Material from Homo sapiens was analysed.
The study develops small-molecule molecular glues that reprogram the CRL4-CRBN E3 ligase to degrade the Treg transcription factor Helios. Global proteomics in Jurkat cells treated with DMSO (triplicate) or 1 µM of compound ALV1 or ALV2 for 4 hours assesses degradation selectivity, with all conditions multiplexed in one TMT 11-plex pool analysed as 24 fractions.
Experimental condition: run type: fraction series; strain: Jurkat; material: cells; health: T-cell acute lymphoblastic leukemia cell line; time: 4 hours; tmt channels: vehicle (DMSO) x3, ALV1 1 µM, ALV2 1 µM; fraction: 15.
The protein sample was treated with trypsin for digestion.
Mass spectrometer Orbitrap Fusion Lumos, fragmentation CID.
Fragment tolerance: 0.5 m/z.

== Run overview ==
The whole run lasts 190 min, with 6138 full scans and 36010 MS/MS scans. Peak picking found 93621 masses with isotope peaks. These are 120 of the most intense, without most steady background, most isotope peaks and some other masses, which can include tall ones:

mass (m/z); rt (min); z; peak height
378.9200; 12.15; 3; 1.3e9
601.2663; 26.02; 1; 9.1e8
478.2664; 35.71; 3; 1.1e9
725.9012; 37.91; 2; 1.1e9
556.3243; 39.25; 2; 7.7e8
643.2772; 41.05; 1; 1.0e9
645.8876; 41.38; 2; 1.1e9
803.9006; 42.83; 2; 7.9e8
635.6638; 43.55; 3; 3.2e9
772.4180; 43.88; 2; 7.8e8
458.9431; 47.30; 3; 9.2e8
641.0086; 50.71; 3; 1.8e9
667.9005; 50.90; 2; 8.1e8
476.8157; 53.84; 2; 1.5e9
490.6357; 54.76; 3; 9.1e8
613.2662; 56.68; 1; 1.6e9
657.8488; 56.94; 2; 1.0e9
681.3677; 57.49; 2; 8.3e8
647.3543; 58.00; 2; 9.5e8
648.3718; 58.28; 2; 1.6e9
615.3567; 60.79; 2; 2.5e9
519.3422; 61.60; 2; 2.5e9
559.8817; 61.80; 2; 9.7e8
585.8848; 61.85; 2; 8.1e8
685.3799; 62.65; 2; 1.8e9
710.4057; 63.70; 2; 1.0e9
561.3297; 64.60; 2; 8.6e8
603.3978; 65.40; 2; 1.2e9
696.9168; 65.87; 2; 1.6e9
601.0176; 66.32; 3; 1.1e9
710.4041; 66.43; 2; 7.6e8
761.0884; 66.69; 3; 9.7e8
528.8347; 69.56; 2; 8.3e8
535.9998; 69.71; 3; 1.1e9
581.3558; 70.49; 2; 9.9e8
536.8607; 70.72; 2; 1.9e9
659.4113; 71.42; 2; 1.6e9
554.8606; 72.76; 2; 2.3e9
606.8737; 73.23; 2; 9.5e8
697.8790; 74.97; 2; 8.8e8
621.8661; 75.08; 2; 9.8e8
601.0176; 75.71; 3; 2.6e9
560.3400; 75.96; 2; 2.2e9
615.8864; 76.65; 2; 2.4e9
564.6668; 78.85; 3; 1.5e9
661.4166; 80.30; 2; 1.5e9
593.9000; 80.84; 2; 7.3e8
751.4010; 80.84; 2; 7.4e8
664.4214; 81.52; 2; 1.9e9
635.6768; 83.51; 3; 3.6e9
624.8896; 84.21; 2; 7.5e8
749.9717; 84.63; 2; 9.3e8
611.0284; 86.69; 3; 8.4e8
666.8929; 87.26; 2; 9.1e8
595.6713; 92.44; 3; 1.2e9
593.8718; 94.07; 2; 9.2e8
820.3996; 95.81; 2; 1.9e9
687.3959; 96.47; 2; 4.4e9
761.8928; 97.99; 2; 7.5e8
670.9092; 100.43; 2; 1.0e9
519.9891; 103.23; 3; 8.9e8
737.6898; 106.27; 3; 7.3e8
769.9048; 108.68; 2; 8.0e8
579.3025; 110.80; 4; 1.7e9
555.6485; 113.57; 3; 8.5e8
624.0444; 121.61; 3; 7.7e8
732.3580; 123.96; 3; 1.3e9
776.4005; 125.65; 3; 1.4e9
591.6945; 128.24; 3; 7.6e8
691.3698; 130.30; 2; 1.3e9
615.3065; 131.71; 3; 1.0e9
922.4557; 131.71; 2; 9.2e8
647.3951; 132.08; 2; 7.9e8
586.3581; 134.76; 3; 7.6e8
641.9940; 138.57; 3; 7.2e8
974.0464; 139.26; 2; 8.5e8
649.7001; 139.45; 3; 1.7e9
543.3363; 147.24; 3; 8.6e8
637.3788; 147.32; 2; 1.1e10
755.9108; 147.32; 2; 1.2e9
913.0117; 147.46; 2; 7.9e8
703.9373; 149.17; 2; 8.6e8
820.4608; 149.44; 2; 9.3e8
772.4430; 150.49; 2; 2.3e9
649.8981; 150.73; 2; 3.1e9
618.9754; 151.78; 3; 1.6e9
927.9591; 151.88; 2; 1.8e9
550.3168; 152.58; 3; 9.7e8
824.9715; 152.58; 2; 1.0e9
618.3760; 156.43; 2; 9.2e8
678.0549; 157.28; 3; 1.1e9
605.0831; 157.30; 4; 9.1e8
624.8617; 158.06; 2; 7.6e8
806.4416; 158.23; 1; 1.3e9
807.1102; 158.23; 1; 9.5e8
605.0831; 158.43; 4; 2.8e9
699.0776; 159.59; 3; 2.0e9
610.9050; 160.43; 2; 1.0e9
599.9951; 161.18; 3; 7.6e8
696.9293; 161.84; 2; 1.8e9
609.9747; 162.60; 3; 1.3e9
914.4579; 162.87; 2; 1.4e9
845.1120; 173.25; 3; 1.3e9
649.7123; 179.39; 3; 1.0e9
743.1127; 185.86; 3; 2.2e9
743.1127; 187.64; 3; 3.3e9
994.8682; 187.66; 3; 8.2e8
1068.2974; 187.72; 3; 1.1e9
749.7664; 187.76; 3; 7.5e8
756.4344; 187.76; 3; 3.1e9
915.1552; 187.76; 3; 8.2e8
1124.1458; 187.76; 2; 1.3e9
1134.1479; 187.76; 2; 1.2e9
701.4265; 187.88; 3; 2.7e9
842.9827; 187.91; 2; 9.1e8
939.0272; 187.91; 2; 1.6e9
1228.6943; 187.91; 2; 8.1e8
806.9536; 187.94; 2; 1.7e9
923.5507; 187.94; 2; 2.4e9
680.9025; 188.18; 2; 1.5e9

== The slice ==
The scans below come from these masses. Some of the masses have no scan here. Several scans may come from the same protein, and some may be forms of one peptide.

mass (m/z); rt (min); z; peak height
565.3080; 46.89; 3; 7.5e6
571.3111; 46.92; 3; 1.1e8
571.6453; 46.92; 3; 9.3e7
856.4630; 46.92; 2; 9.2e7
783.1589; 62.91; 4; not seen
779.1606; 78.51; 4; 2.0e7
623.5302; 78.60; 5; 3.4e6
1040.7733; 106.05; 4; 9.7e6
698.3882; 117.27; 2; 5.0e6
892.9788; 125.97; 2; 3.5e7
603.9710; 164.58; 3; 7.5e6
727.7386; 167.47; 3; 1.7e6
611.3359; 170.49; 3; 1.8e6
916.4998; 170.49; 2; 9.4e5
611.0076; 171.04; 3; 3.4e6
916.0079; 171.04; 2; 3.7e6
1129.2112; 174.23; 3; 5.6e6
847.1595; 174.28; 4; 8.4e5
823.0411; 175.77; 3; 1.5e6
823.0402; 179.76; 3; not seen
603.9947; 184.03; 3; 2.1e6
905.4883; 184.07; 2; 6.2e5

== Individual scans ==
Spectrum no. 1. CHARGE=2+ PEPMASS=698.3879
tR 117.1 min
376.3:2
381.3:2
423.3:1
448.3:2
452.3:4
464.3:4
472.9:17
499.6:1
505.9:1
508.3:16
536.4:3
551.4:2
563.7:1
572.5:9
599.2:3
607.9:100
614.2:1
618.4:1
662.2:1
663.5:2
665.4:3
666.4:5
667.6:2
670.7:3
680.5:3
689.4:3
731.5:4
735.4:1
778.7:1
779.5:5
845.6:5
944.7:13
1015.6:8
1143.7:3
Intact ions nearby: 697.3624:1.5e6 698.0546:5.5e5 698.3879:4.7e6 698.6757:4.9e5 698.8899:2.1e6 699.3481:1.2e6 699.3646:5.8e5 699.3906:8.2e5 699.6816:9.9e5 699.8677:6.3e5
Fragment ions: 381.3: y3, 452.3: y4, 665.4: y6, 689.4: parent-H2O^2, 731.5: b5, 845.6: b6, 944.7: b7, 1015.6: b8, 1143.7: b9
Peptide: (tmt)-VSTTLNVAQAY (confidence 99%)
From: Unconventional myosin-Ib (MYO1B, O43795)

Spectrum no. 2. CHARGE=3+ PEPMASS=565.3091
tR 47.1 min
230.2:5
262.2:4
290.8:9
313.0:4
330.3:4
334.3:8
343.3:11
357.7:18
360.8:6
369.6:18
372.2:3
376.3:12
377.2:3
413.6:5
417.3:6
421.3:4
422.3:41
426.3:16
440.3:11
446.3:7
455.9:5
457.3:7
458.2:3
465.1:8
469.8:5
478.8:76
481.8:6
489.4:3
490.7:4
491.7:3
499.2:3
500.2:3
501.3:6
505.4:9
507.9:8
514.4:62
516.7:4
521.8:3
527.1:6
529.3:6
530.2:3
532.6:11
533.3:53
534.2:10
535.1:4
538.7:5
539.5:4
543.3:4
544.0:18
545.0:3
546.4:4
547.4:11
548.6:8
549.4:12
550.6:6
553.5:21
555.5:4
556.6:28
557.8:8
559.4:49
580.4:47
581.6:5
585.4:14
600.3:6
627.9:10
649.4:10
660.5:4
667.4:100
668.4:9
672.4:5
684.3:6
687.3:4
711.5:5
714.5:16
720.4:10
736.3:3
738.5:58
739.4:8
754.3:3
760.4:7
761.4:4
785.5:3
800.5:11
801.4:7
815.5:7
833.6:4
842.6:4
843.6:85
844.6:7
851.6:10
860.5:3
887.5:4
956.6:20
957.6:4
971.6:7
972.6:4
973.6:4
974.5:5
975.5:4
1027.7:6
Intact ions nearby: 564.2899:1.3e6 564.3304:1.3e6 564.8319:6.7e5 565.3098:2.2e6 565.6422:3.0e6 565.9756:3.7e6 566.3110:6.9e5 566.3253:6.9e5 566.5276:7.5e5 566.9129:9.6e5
Fragment ions: 290.8: y6^2, 334.3: y7^2, 343.3: y3 or b1, 357.7: b4^2, 422.3: y4-H2O, 426.3: y9^2, 440.3: y4, 457.3: b2, 478.8: b6^2, 505.4: b7-H2O^2 or y5-H2O, 514.4: b7^2, 559.4: parent-H2O^3, 580.4: y6, 581.6: y6 M+1, 585.4: b3, 627.9: b10^2, 649.4: y7-H2O, 667.4: y7, 668.4: y7 M+1, 714.5: b4, 720.4: y8-H2O, 738.5: y8, 739.4: y8 M+1, 843.6: b5, 844.6: b5 M+1, 851.6: y9, 956.6: b6, 957.6: b6 M+1, 1027.7: b7
Peptide: (tmt)-INQEELASGT(-h2o)PPAR (confidence 85%)
From: FYN-binding protein 1 (FYB1, O15117)

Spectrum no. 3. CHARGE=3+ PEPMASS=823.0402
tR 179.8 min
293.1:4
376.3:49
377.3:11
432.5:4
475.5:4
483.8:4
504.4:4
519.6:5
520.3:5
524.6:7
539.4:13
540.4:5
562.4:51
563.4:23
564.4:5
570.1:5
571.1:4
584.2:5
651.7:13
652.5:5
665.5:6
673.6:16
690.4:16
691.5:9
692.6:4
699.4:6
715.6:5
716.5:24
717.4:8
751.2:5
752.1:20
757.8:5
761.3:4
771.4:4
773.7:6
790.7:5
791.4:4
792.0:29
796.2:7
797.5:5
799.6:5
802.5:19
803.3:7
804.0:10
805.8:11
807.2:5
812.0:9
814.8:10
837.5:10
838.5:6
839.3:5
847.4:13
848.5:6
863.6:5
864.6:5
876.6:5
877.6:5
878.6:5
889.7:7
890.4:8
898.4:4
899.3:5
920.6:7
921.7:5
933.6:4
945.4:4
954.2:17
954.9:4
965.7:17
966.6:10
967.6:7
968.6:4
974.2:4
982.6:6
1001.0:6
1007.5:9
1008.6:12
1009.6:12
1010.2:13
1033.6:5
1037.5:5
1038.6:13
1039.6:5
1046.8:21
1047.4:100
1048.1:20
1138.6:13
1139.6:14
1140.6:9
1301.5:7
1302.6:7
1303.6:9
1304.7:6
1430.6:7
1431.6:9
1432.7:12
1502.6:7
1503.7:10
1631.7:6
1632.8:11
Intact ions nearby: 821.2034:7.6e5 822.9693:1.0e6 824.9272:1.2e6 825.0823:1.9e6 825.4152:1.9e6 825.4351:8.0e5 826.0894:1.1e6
Fragment ions: 376.3: y1, 377.3: y1 M+1, 483.8: y5^2, 562.4: y2, 563.4: y2 M+1, 651.7: b8^2, 665.5: y8^2, 690.4: y3, 691.5: y3 M+1, 716.5: b4, 717.4: b4 M+1, 837.5: y4, 838.5: y4 M+1, 847.4: b5, 848.5: b5 M+1, 876.6: y11^2, 1007.5: b6, 1138.6: b7, 1301.5: b8, 1302.6: b8 M+1, 1430.6: b9
Peptide: (tmt)-EEDIMC(cam)MYEAEM(ox)QWK(tmt) (confidence 99%)
From: NADH dehydrogenase [ubiquinone] 1 beta subcomplex subunit 10 (NDUFB10, O96000)

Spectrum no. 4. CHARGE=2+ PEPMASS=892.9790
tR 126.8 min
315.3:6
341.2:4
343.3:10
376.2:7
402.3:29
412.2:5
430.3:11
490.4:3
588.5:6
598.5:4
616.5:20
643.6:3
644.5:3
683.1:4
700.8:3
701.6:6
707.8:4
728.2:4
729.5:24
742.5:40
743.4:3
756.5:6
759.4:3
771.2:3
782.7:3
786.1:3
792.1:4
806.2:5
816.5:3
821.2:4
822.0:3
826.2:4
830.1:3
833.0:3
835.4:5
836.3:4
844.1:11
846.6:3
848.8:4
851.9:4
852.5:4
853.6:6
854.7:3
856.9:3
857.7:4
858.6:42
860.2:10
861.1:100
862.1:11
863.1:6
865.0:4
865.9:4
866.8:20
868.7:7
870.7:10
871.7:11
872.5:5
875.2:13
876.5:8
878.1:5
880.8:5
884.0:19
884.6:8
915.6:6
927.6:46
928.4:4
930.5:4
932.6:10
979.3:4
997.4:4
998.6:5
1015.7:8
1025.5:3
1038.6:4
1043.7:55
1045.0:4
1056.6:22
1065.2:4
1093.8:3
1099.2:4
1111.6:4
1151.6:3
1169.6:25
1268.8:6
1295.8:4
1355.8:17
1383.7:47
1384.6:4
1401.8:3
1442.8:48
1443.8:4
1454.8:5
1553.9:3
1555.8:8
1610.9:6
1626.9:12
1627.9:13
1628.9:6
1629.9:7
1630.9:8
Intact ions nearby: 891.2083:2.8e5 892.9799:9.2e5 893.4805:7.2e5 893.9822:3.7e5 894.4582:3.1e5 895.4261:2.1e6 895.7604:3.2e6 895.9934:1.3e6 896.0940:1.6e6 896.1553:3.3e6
Fragment ions: 315.3: a1, 343.3: b1, 402.3: y4, 430.3: b2, 588.5: a3, 598.5: b3-H2O, 616.5: b3, 701.6: a4, 729.5: b4, 742.5: y7, 743.4: y7 M+1, 852.5: y8-H2O, 853.6: y8-NH3, 854.7: y8-NH3 M+1, 858.6: b5, 870.7: y8, 884.0: parent-H2O^2, 915.6: b6, 927.6: y9, 928.4: y9 M+1, 1015.7: a7, 1038.6: y10-H2O, 1043.7: b7, 1056.6: y10, 1151.6: y11-H2O, 1169.6: y11, 1268.8: b9, 1355.8: y12, 1383.7: b10, 1384.6: b10 M+1, 1442.8: y13, 1443.8: y13 M+1, 1454.8: b11, 1553.9: b12, 1610.9: b13
Peptide: (tmt)-ISWLEGQPQDAVGR (confidence 99%)
From: DnaJ homolog subfamily C member 17 (DNAJC17, Q9NVM6)

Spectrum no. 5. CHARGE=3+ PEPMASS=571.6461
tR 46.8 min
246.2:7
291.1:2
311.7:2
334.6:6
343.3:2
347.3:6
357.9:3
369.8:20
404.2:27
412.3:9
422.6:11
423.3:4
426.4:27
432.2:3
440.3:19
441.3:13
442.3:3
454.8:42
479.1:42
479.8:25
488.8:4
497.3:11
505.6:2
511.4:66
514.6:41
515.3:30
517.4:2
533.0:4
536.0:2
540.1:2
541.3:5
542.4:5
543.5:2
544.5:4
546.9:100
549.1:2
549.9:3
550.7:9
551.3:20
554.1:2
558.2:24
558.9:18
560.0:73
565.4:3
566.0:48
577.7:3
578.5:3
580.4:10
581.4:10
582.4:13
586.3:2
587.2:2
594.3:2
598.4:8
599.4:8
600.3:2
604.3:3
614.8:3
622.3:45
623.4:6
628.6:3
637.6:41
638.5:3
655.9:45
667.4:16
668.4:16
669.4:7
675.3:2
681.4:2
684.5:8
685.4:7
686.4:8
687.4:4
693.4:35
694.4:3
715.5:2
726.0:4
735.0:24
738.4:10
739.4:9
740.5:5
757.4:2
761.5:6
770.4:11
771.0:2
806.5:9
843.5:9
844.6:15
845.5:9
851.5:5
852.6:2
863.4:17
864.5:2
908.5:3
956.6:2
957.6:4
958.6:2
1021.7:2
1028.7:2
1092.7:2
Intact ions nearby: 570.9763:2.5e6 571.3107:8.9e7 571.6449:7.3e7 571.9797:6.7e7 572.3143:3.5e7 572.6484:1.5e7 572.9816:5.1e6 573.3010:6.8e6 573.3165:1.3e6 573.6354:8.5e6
Fragment ions: 246.2: y2, 369.8: y8-H2O^2, 426.4: y9-H2O^2, 440.3: y4, 514.6: b7^2, 541.3: y5, 558.2: b8^2 or a3, 566.0: parent-H2O^3, 580.4: y6-H2O, 581.4: y6-NH3, 586.3: b3, 598.4: y6, 637.6: b10^2, 668.4: y7-NH3, 669.4: y7-NH3 M+1, 715.5: b4, 770.4: b13^2, 844.6: b5, 845.5: b5 M+1, 957.6: b6, 958.6: b6 M+1, 1028.7: b7
Peptide: (tmt)-IN(deam)QEELASGTPPAR (confidence 50%) or (tmt)-INQEELASGTPPAR with an M+1 precursor (confidence 30%) or (tmt)-INQ(deam)EELASGTPPAR (confidence 10%)
From: FYN-binding protein 1 (FYB1, O15117)

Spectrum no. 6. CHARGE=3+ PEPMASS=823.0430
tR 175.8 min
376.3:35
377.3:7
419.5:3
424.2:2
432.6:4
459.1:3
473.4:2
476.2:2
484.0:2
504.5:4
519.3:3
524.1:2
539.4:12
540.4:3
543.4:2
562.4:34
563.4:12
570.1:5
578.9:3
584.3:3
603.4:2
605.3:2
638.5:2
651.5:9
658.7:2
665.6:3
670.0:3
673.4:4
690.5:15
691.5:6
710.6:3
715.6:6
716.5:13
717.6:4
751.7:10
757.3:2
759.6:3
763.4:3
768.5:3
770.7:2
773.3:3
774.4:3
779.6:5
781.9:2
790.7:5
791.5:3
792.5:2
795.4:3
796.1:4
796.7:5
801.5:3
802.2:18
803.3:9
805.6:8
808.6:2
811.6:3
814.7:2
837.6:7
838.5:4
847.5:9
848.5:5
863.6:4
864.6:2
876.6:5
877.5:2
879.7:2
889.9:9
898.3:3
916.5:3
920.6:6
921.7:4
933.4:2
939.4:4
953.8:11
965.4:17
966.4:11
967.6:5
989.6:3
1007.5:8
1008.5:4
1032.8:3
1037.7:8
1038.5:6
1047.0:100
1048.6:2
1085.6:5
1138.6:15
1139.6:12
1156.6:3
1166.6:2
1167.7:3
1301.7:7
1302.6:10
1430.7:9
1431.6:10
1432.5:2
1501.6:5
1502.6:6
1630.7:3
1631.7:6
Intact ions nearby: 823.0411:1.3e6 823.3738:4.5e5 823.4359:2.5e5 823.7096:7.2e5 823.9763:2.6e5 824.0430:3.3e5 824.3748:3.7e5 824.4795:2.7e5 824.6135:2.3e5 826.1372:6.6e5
Same precursor as scan 3, but 4 min earlier. The peaks in common include scan 3's b8^2, b9, y1, y2, y3, y4, y8^2 and y11^2.
Fragment ions: 376.3: y1, 377.3: y1 M+1, 562.4: y2, 563.4: y2 M+1, 603.4: b3, 651.5: b8^2, 665.6: y8^2, 673.4: y3-NH3, 690.5: y3, 691.5: y3 M+1, 716.5: b4, 717.6: b4 M+1, 751.7: b10^2, 802.2: y10-H2O^2, 837.6: y4, 838.5: y4 M+1, 847.5: b5, 848.5: b5 M+1, 876.6: y11^2, 953.8: b13^2, 1007.5: b6, 1008.5: b6 M+1, 1138.6: b7, 1139.6: b7 M+1, 1166.6: y7, 1301.7: b8, 1430.7: b9, 1431.6: b9 M+1, 1501.6: b10, 1630.7: b11
Peptide: (tmt)-EEDIMC(cam)MYEAEM(ox)QWK(tmt) (confidence 99%)
From: NADH dehydrogenase [ubiquinone] 1 beta subcomplex subunit 10 (NDUFB10, O96000)

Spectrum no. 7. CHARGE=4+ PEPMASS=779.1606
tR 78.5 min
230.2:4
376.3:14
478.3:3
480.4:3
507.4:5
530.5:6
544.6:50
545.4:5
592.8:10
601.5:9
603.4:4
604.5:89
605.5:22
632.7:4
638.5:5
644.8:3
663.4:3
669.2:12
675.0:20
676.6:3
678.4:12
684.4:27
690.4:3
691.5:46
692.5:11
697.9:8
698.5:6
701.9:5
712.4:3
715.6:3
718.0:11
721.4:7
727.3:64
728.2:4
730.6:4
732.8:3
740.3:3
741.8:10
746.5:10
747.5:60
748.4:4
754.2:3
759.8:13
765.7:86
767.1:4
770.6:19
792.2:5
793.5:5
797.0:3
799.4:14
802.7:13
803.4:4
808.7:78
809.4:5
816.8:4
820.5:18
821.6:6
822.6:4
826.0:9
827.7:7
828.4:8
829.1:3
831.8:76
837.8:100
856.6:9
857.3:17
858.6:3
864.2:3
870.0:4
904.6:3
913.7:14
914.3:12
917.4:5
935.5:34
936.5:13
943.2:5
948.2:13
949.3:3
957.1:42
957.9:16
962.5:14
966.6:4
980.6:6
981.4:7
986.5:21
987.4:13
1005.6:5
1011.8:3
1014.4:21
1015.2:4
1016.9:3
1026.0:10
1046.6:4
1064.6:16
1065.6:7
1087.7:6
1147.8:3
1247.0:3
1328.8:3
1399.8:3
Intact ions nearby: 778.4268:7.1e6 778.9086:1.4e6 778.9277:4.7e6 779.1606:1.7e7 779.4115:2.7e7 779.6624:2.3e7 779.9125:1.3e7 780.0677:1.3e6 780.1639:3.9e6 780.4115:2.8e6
Fragment ions: 376.3: y1, 507.4: y2, 544.6: b6^2, 601.5: y8^2, 604.5: y3, 605.5: y3 M+1, 684.4: b15^3, 691.5: y4, 692.5: y4 M+1, 701.9: y10^2, 727.3: b16^3, 730.6: b5, 741.8: b10^2, 765.7: b17^3, 792.2: b11^2, 808.7: b18^3, 820.5: y5, 821.6: y5 M+1, 837.8: b19^3, 856.6: b12^2, 913.7: b13^2, 935.5: y6, 936.5: y6 M+1, 948.2: b14-H2O^2, 957.1: b14^2, 1014.4: y16^2, 1026.0: b15^2, 1046.6: y7-H2O, 1064.6: y7, 1065.6: y7 M+1, 1087.7: b6, 1147.8: b17^2
Peptide: (tmt)-PAFGQK(tmt)PPLSTENSHEDESPMK(tmt) (confidence 99%)
From: FYN-binding protein 1 (FYB1, O15117)

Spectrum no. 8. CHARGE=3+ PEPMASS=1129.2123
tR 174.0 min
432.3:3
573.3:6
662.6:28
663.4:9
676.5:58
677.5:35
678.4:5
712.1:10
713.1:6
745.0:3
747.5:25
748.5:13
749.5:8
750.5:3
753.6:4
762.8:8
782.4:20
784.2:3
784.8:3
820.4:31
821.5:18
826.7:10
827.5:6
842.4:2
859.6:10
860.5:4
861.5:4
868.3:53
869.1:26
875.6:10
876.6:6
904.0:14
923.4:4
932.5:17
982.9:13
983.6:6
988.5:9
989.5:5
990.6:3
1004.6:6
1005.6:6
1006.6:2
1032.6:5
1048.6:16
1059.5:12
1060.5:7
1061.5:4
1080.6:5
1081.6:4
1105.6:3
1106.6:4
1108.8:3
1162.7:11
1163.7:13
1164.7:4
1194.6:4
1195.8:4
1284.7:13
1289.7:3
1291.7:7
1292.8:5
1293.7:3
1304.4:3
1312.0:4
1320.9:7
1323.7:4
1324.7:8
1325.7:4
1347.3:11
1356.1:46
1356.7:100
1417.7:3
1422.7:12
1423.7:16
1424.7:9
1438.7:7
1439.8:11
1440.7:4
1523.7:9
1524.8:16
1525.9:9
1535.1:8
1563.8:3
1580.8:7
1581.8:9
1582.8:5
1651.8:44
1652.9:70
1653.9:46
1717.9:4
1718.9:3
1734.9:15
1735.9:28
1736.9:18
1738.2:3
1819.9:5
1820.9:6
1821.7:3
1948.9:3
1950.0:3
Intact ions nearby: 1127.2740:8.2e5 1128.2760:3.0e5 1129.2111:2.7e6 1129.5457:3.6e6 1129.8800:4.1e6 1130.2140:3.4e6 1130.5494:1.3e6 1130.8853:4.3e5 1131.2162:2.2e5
Fragment ions: 432.3: y4, 662.6: b9^2, 676.5: y6, 712.1: b10^2, 747.5: y7, 748.5: y7 M+1, 820.4: b5, 821.5: b5 M+1, 826.7: b13^2, 868.3: y16^2, 875.6: y8, 876.6: y8 M+1, 982.9: y19^2, 1004.6: y9, 1080.6: b7, 1081.6: b7 M+1, 1105.6: y10, 1162.7: y11, 1194.6: b8, 1195.8: b8 M+1, 1291.7: y12, 1292.8: y12 M+1, 1323.7: b9, 1356.1: b23^2, 1422.7: b10, 1438.7: y13, 1523.7: b11, 1563.8: b12-NH3, 1580.8: b12, 1581.8: b12 M+1, 1651.8: b13, 1734.9: y16, 1819.9: b15, 1820.9: b15 M+1
Peptide: (tmt)-EFQDAPYNEVTGAPAQFEGTEQAPFLGSR (confidence 99%)
From: Death-inducer obliterator 1 (DIDO1, Q9BTC0)

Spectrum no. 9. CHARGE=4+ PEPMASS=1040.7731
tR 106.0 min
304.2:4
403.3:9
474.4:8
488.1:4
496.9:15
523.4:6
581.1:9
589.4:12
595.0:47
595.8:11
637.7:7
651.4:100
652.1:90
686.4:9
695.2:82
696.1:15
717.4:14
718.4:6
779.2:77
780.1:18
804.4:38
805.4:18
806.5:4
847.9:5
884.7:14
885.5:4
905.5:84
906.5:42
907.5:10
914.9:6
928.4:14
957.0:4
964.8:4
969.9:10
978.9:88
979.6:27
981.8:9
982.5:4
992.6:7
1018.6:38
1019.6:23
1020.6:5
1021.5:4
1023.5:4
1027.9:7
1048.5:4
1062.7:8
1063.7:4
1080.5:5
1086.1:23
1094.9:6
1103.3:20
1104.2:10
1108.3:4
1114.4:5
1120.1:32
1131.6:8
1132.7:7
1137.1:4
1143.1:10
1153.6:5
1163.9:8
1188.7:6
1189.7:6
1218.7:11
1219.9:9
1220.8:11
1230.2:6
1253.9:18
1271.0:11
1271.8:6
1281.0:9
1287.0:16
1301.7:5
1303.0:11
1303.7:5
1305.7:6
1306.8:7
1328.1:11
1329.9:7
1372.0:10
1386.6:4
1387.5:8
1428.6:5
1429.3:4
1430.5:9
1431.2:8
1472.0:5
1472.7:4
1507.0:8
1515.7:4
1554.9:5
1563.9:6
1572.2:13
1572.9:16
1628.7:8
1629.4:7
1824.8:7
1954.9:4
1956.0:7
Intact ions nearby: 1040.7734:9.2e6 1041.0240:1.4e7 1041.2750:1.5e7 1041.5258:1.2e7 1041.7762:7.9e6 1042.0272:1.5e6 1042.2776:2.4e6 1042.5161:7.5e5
Fragment ions: 304.2: y2, 403.3: y3, 474.4: y4, 496.9: b7^2, 589.4: y5, 595.0: b9^2, 651.4: b10^2, 695.2: b11^2, 717.4: y6, 718.4: y6 M+1, 779.2: b13^2, 804.4: y7, 805.4: y7 M+1, 884.7: b15^2, 905.5: y8, 906.5: y8 M+1, 928.4: b16^2, 978.9: b17^2, 992.6: b7, 1018.6: y9, 1019.6: y9 M+1, 1062.7: b19^2, 1103.3: y21^2, 1131.6: y10, 1132.7: y10 M+1, 1153.6: y22^2, 1188.7: b9, 1218.7: y11, 1219.9: y11 M+1, 1271.0: b23^2, 1301.7: b10, 1303.0: y25^2, 1305.7: y12, 1328.1: b24^2, 1386.6: y27^2, 1430.5: y28^2, 1472.0: b27^2, 1572.2: b29^2, 1628.7: b30^2, 1956.0: b17
Peptide: (tmt)-RPSFSSTPVISPAPNSTPANSNTNSNSSLITSQDAVER (confidence 99%)
From: Protein strawberry notch homolog 1 (SBNO1, A3KN83)

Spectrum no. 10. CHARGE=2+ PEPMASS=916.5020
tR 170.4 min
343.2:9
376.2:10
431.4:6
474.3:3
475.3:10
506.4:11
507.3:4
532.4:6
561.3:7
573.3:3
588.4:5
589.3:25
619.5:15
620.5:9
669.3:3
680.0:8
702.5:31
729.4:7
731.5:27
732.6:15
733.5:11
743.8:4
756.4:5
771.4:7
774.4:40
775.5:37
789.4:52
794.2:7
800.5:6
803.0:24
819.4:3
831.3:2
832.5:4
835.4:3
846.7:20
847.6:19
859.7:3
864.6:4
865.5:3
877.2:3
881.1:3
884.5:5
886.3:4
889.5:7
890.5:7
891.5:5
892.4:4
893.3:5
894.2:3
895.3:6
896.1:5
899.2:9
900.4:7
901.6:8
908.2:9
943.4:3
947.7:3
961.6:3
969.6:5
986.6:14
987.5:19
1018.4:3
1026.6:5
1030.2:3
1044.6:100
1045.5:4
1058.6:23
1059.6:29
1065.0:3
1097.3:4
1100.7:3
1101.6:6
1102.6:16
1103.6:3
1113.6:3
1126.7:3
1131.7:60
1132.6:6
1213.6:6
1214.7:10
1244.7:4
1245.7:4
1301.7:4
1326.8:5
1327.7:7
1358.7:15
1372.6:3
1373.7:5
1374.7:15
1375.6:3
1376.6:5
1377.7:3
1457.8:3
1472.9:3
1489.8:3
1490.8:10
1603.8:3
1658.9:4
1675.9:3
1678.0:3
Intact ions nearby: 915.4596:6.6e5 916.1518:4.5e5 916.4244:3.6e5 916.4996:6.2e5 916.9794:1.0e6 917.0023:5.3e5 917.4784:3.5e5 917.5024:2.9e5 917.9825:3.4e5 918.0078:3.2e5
Fragment ions: 343.2: b1 or y2-H2O, 506.4: b2, 507.3: b2 M+1, 588.4: y4, 619.5: b3, 756.4: y6-H2O, 774.4: y6, 846.7: b5, 889.5: y7, 969.6: y8-NH3, 986.6: y8, 1058.6: b7, 1100.7: y9, 1213.6: y10, 1244.7: b9, 1472.9: y12-NH3, 1489.8: y12
Peptide: (tmt)-LYLINPN(deam)GEVQWR (confidence 99%)
From: E3 ubiquitin-protein ligase TRIM56 (TRIM56, Q9BRZ2)

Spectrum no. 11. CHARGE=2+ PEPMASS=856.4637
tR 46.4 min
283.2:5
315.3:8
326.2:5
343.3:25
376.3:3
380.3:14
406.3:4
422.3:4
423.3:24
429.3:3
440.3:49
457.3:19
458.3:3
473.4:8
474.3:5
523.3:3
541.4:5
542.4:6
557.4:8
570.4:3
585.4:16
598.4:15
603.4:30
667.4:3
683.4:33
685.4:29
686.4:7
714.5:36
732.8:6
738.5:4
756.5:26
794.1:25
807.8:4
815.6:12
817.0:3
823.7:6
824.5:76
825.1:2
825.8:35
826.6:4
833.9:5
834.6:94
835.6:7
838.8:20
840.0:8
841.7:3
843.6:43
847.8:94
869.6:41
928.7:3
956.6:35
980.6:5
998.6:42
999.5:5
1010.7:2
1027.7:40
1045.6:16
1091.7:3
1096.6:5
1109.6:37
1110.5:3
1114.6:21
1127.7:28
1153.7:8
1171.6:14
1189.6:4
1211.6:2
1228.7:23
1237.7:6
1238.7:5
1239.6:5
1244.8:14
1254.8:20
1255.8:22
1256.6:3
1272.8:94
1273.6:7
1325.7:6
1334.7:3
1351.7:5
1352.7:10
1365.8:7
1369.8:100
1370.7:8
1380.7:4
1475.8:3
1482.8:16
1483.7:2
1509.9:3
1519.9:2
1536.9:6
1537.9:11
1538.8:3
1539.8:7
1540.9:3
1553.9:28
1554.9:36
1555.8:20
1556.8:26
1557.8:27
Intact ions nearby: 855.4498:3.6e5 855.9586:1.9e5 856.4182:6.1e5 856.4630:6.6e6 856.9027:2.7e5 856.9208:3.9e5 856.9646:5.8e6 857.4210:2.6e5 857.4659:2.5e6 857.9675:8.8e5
Relative to scan 2, this peptide measures about 18.01 Da heavier. Shared peaks include that scan's b2, b3, b4, b5, b6, b7 and y4. Shifted by that mass: that scan's y6 to 598.4, y7 to 685.4, y8 to 756.5, y9 to 869.6.
Fragment ions: 315.3: a1, 326.2: y3-NH3, 343.3: y3 or b1, 422.3: y4-H2O, 423.3: y4-NH3, 429.3: a2, 440.3: y4, 457.3: b2, 458.3: b2 M+1, 523.3: y5-H2O, 541.4: y5, 557.4: a3, 585.4: b3, 598.4: y6, 667.4: y7-H2O, 685.4: y7, 714.5: b4, 738.5: y8-H2O, 756.5: y8, 815.6: a5, 843.6: b5, 847.8: parent-H2O^2, 869.6: y9, 928.7: a6, 956.6: b6, 980.6: y10-H2O, 998.6: y10, 999.5: y10 M+1, 1010.7: b7-NH3, 1027.7: b7, 1096.6: b8-H2O, 1114.6: b8, 1127.7: y11, 1153.7: b9-H2O, 1171.6: b9, 1237.7: y12-H2O, 1244.8: a10, 1254.8: b10-H2O, 1255.8: y12, 1256.6: y12 M+1, 1272.8: b10, 1273.6: b10 M+1, 1352.7: b11-NH3 or y13-NH3, 1369.8: y13, 1370.7: y13 M+1, 1509.9: a13, 1519.9: b13-H2O, 1537.9: b13, 1538.8: b13 M+1
Peptide: (tmt)-INQEELASGTPPAR (confidence 99%)
From: FYN-binding protein 1 (FYB1, O15117)

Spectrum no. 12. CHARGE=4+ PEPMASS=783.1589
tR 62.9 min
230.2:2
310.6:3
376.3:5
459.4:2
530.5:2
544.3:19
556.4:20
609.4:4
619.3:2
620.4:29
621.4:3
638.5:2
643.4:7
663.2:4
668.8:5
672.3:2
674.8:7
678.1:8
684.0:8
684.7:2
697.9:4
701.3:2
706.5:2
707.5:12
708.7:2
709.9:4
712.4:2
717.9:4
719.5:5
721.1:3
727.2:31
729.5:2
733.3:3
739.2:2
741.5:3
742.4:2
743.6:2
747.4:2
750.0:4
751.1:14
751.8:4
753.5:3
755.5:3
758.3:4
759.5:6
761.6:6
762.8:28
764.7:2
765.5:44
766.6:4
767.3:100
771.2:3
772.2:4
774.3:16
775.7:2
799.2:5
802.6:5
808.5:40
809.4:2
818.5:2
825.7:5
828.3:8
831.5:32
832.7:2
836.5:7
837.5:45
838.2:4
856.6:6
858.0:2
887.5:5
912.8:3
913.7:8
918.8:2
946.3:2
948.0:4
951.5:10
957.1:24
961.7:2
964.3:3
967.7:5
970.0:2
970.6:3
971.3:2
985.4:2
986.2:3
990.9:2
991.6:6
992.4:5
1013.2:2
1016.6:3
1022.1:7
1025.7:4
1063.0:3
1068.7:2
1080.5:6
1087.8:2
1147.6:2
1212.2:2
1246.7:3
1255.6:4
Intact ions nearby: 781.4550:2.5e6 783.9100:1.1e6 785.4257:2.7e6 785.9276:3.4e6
Compared with scan 7, this peptide measures about 15.99 Da heavier. Shared peaks include scan 7's b13^2, b14^2, b15^2, b16^3, b18^3, b19^3 and y1. Moved by the same mass: that scan's y3 to 620.4, y4 to 707.5, y5 to 836.5, y6 to 951.5, y7 to 1080.5.
Fragment ions: 376.3: y1, 544.3: b6^2 or y12-H2O^3, 620.4: y3, 621.4: y3 M+1, 707.5: y4, 708.7: y4 M+1, 727.2: b16^3, 765.5: b17^3 or y11-H2O^2, 774.3: y11^2, 808.5: b18^3, 836.5: y5, 837.5: b19^3, 913.7: b13^2, 951.5: y6, 957.1: b14^2, 1022.1: y16^2, 1025.7: b15^2, 1080.5: y7, 1212.2: b18^2
Peptide: (tmt)-PAFGQK(tmt)PPLSTENSHEDESPM(ox)K(tmt) (confidence 99%)
From: FYN-binding protein 1 (FYB1, O15117)

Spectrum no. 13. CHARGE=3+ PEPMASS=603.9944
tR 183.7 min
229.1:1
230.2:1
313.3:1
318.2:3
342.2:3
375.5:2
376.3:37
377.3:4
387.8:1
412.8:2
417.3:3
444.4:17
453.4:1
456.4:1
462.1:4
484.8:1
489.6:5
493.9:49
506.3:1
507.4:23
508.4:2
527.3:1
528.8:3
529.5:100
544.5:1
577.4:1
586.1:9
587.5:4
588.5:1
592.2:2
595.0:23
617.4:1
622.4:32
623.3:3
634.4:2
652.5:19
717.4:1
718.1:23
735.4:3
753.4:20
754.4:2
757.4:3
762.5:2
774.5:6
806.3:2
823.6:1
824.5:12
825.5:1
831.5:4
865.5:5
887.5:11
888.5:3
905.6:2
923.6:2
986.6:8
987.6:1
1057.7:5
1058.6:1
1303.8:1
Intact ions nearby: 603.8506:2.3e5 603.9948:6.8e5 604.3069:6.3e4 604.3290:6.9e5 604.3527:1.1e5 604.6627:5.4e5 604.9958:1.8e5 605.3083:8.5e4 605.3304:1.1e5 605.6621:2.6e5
Fragment ions: 376.3: y1, 412.8: y5^2, 444.4: b7^2, 493.9: b8^2, 507.4: y2, 508.4: y2 M+1, 529.5: b9^2, 586.1: b10-H2O^2, 595.0: b10^2, 622.4: y3, 623.3: y3 M+1, 652.5: b11^2, 718.1: b12^2, 735.4: y4-H2O, 753.4: y4, 754.4: y4 M+1, 774.5: b6, 824.5: y5, 825.5: y5 M+1, 887.5: b7, 888.5: b7 M+1, 923.6: y6, 986.6: b8, 987.6: b8 M+1, 1057.7: b9, 1058.6: b9 M+1, 1303.8: b11
Peptide: (tmt)-GVGAMEIVAMDMK(tmt) (confidence 99%)
From: Protein strawberry notch homolog 1 (SBNO1, A3KN83) (or a close relative)

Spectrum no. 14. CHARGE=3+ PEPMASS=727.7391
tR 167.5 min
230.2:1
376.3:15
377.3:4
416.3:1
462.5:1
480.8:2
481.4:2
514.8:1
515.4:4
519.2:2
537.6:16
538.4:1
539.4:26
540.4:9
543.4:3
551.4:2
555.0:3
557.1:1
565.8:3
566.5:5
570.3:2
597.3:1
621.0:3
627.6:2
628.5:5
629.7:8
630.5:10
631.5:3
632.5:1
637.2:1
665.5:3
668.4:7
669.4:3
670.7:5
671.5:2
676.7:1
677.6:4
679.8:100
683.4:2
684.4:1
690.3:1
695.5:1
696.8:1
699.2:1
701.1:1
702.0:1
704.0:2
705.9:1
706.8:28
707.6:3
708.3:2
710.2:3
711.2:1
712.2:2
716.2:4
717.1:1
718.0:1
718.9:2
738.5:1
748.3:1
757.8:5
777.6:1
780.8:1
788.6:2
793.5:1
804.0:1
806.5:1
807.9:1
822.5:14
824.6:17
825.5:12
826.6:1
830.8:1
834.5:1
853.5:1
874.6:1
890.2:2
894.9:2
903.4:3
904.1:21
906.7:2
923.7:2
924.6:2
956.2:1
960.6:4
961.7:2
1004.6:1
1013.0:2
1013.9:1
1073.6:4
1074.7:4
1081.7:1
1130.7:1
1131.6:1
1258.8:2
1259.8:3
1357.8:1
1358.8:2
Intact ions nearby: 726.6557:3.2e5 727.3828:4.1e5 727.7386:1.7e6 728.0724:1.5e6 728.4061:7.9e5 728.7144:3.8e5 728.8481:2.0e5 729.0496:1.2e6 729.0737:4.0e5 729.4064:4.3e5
Fragment ions: 376.3: y1, 377.3: y1 M+1, 515.4: b3, 537.6: b8^2, 539.4: y2, 540.4: y2 M+1, 555.0: y8^2, 565.8: b9^2, 621.0: b10-H2O^2, 628.5: b4, 668.4: y3, 669.4: y3 M+1, 679.8: b11^2, 824.6: y5, 906.7: y6-NH3, 923.7: y6, 924.6: y6 M+1, 960.6: b7, 961.7: b7 M+1, 1073.6: b8
Peptide: (tmt)-SVVIC(cam)DGLGQVVGEYK(tmt) (confidence 99%)
From: E3 ubiquitin-protein ligase TRIM56 (TRIM56, Q9BRZ2)

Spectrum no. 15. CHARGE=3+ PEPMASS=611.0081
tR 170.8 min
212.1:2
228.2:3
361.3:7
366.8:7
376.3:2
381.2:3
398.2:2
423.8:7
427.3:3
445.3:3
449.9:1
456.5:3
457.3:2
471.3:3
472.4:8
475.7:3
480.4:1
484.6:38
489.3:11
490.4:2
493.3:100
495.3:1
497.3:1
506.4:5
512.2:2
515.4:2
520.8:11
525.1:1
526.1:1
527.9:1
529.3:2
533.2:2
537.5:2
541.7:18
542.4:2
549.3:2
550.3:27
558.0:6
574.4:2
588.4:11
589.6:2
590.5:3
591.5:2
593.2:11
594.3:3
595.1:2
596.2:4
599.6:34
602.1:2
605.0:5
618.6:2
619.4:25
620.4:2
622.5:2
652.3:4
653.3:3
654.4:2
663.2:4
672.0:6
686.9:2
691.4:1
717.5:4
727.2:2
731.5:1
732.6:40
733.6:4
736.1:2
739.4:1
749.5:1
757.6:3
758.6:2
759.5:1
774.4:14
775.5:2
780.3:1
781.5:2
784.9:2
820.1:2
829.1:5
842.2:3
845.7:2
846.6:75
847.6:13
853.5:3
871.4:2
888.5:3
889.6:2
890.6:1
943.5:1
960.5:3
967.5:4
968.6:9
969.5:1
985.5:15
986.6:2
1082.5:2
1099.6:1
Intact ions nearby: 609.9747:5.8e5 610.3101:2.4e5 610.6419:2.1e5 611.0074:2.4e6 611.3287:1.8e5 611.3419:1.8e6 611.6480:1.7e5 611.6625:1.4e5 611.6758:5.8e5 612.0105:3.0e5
Against scan 10, this peptide measures about 0.99 Da lighter. Recurring here: scan 10's b2, b3, b5, y4 and y6.
Fragment ions: 361.3: y2, 471.3: y3-H2O, 489.3: y3, 490.4: y3 M+1, 493.3: y8^2, 506.4: b2, 541.7: y9-H2O^2 or y9-NH3^2, 550.3: y9^2, 558.0: b8^2, 588.4: y4, 619.4: b3, 620.4: b3 M+1, 622.5: b9^2, 672.0: b10^2, 717.5: y5, 732.6: b4, 733.6: b4 M+1, 774.4: y6, 775.5: y6 M+1, 829.1: b12^2, 846.6: b5, 847.6: b5 M+1, 888.5: y7, 889.6: y7 M+1, 968.6: y8-NH3, 969.5: y8-NH3 M+1, 985.5: y8, 986.6: y8 M+1, 1082.5: y9-NH3
Peptide: (tmt)-LYLINPNGEVQWR (confidence 99%)
From: E3 ubiquitin-protein ligase TRIM56 (TRIM56, Q9BRZ2)

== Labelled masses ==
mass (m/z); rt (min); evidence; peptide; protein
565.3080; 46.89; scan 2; (tmt)-INQEELASGT(-h2o)PPAR; FYB1
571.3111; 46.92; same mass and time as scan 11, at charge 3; (tmt)-INQEELASGTPPAR; FYB1
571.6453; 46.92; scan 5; (tmt)-IN(deam)QEELASGTPPAR (uncertain); FYB1
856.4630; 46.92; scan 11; (tmt)-INQEELASGTPPAR; FYB1
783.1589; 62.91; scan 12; (tmt)-PAFGQK(tmt)PPLSTENSHEDESPM(ox)K(tmt); FYB1
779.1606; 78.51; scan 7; (tmt)-PAFGQK(tmt)PPLSTENSHEDESPMK(tmt); FYB1
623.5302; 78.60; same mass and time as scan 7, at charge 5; (tmt)-PAFGQK(tmt)PPLSTENSHEDESPMK(tmt); FYB1
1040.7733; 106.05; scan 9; (tmt)-RPSFSSTPVISPAPNSTPANSNTNSNSSLITSQDAVER; SBNO1
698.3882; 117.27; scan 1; (tmt)-VSTTLNVAQAY; MYO1B
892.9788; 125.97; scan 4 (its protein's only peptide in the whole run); (tmt)-ISWLEGQPQDAVGR; DNAJC17 (rests on one peptide)
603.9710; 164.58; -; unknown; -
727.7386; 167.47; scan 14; (tmt)-SVVIC(cam)DGLGQVVGEYK(tmt); TRIM56
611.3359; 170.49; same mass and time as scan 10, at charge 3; (tmt)-LYLINPN(deam)GEVQWR; TRIM56
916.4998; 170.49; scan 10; (tmt)-LYLINPN(deam)GEVQWR; TRIM56
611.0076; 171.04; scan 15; (tmt)-LYLINPNGEVQWR; TRIM56
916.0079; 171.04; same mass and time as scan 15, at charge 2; (tmt)-LYLINPNGEVQWR; TRIM56
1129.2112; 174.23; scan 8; (tmt)-EFQDAPYNEVTGAPAQFEGTEQAPFLGSR; DIDO1
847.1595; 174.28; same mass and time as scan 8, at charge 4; (tmt)-EFQDAPYNEVTGAPAQFEGTEQAPFLGSR; DIDO1
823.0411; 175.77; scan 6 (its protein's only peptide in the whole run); (tmt)-EEDIMC(cam)MYEAEM(ox)QWK(tmt); NDUFB10 (rests on one peptide)
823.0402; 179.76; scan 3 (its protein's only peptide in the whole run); (tmt)-EEDIMC(cam)MYEAEM(ox)QWK(tmt); NDUFB10 (rests on one peptide)
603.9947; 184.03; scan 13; (tmt)-GVGAMEIVAMDMK(tmt); SBNO1 (or a close relative)
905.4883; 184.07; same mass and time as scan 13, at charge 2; (tmt)-GVGAMEIVAMDMK(tmt); SBNO1 (or a close relative)

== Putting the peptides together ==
- Scans 2, 5, 7, 11 and 12: 2 peptides of FYN-binding protein 1 (FYB1, O15117). These scans cover residues 196-217 and 299-312 of its 783 residues.
- Scans 9 and 13: 2 peptides of Protein strawberry notch homolog 1 (SBNO1, A3KN83). These scans cover residues 514-526 and 813-850 of its 1393 residues. 1 of the peptides could also come from a close relative.
- Scans 10, 14 and 15: 2 peptides of E3 ubiquitin-protein ligase TRIM56 (TRIM56, Q9BRZ2). These scans cover residues 570-582 and 657-672 of its 755 residues.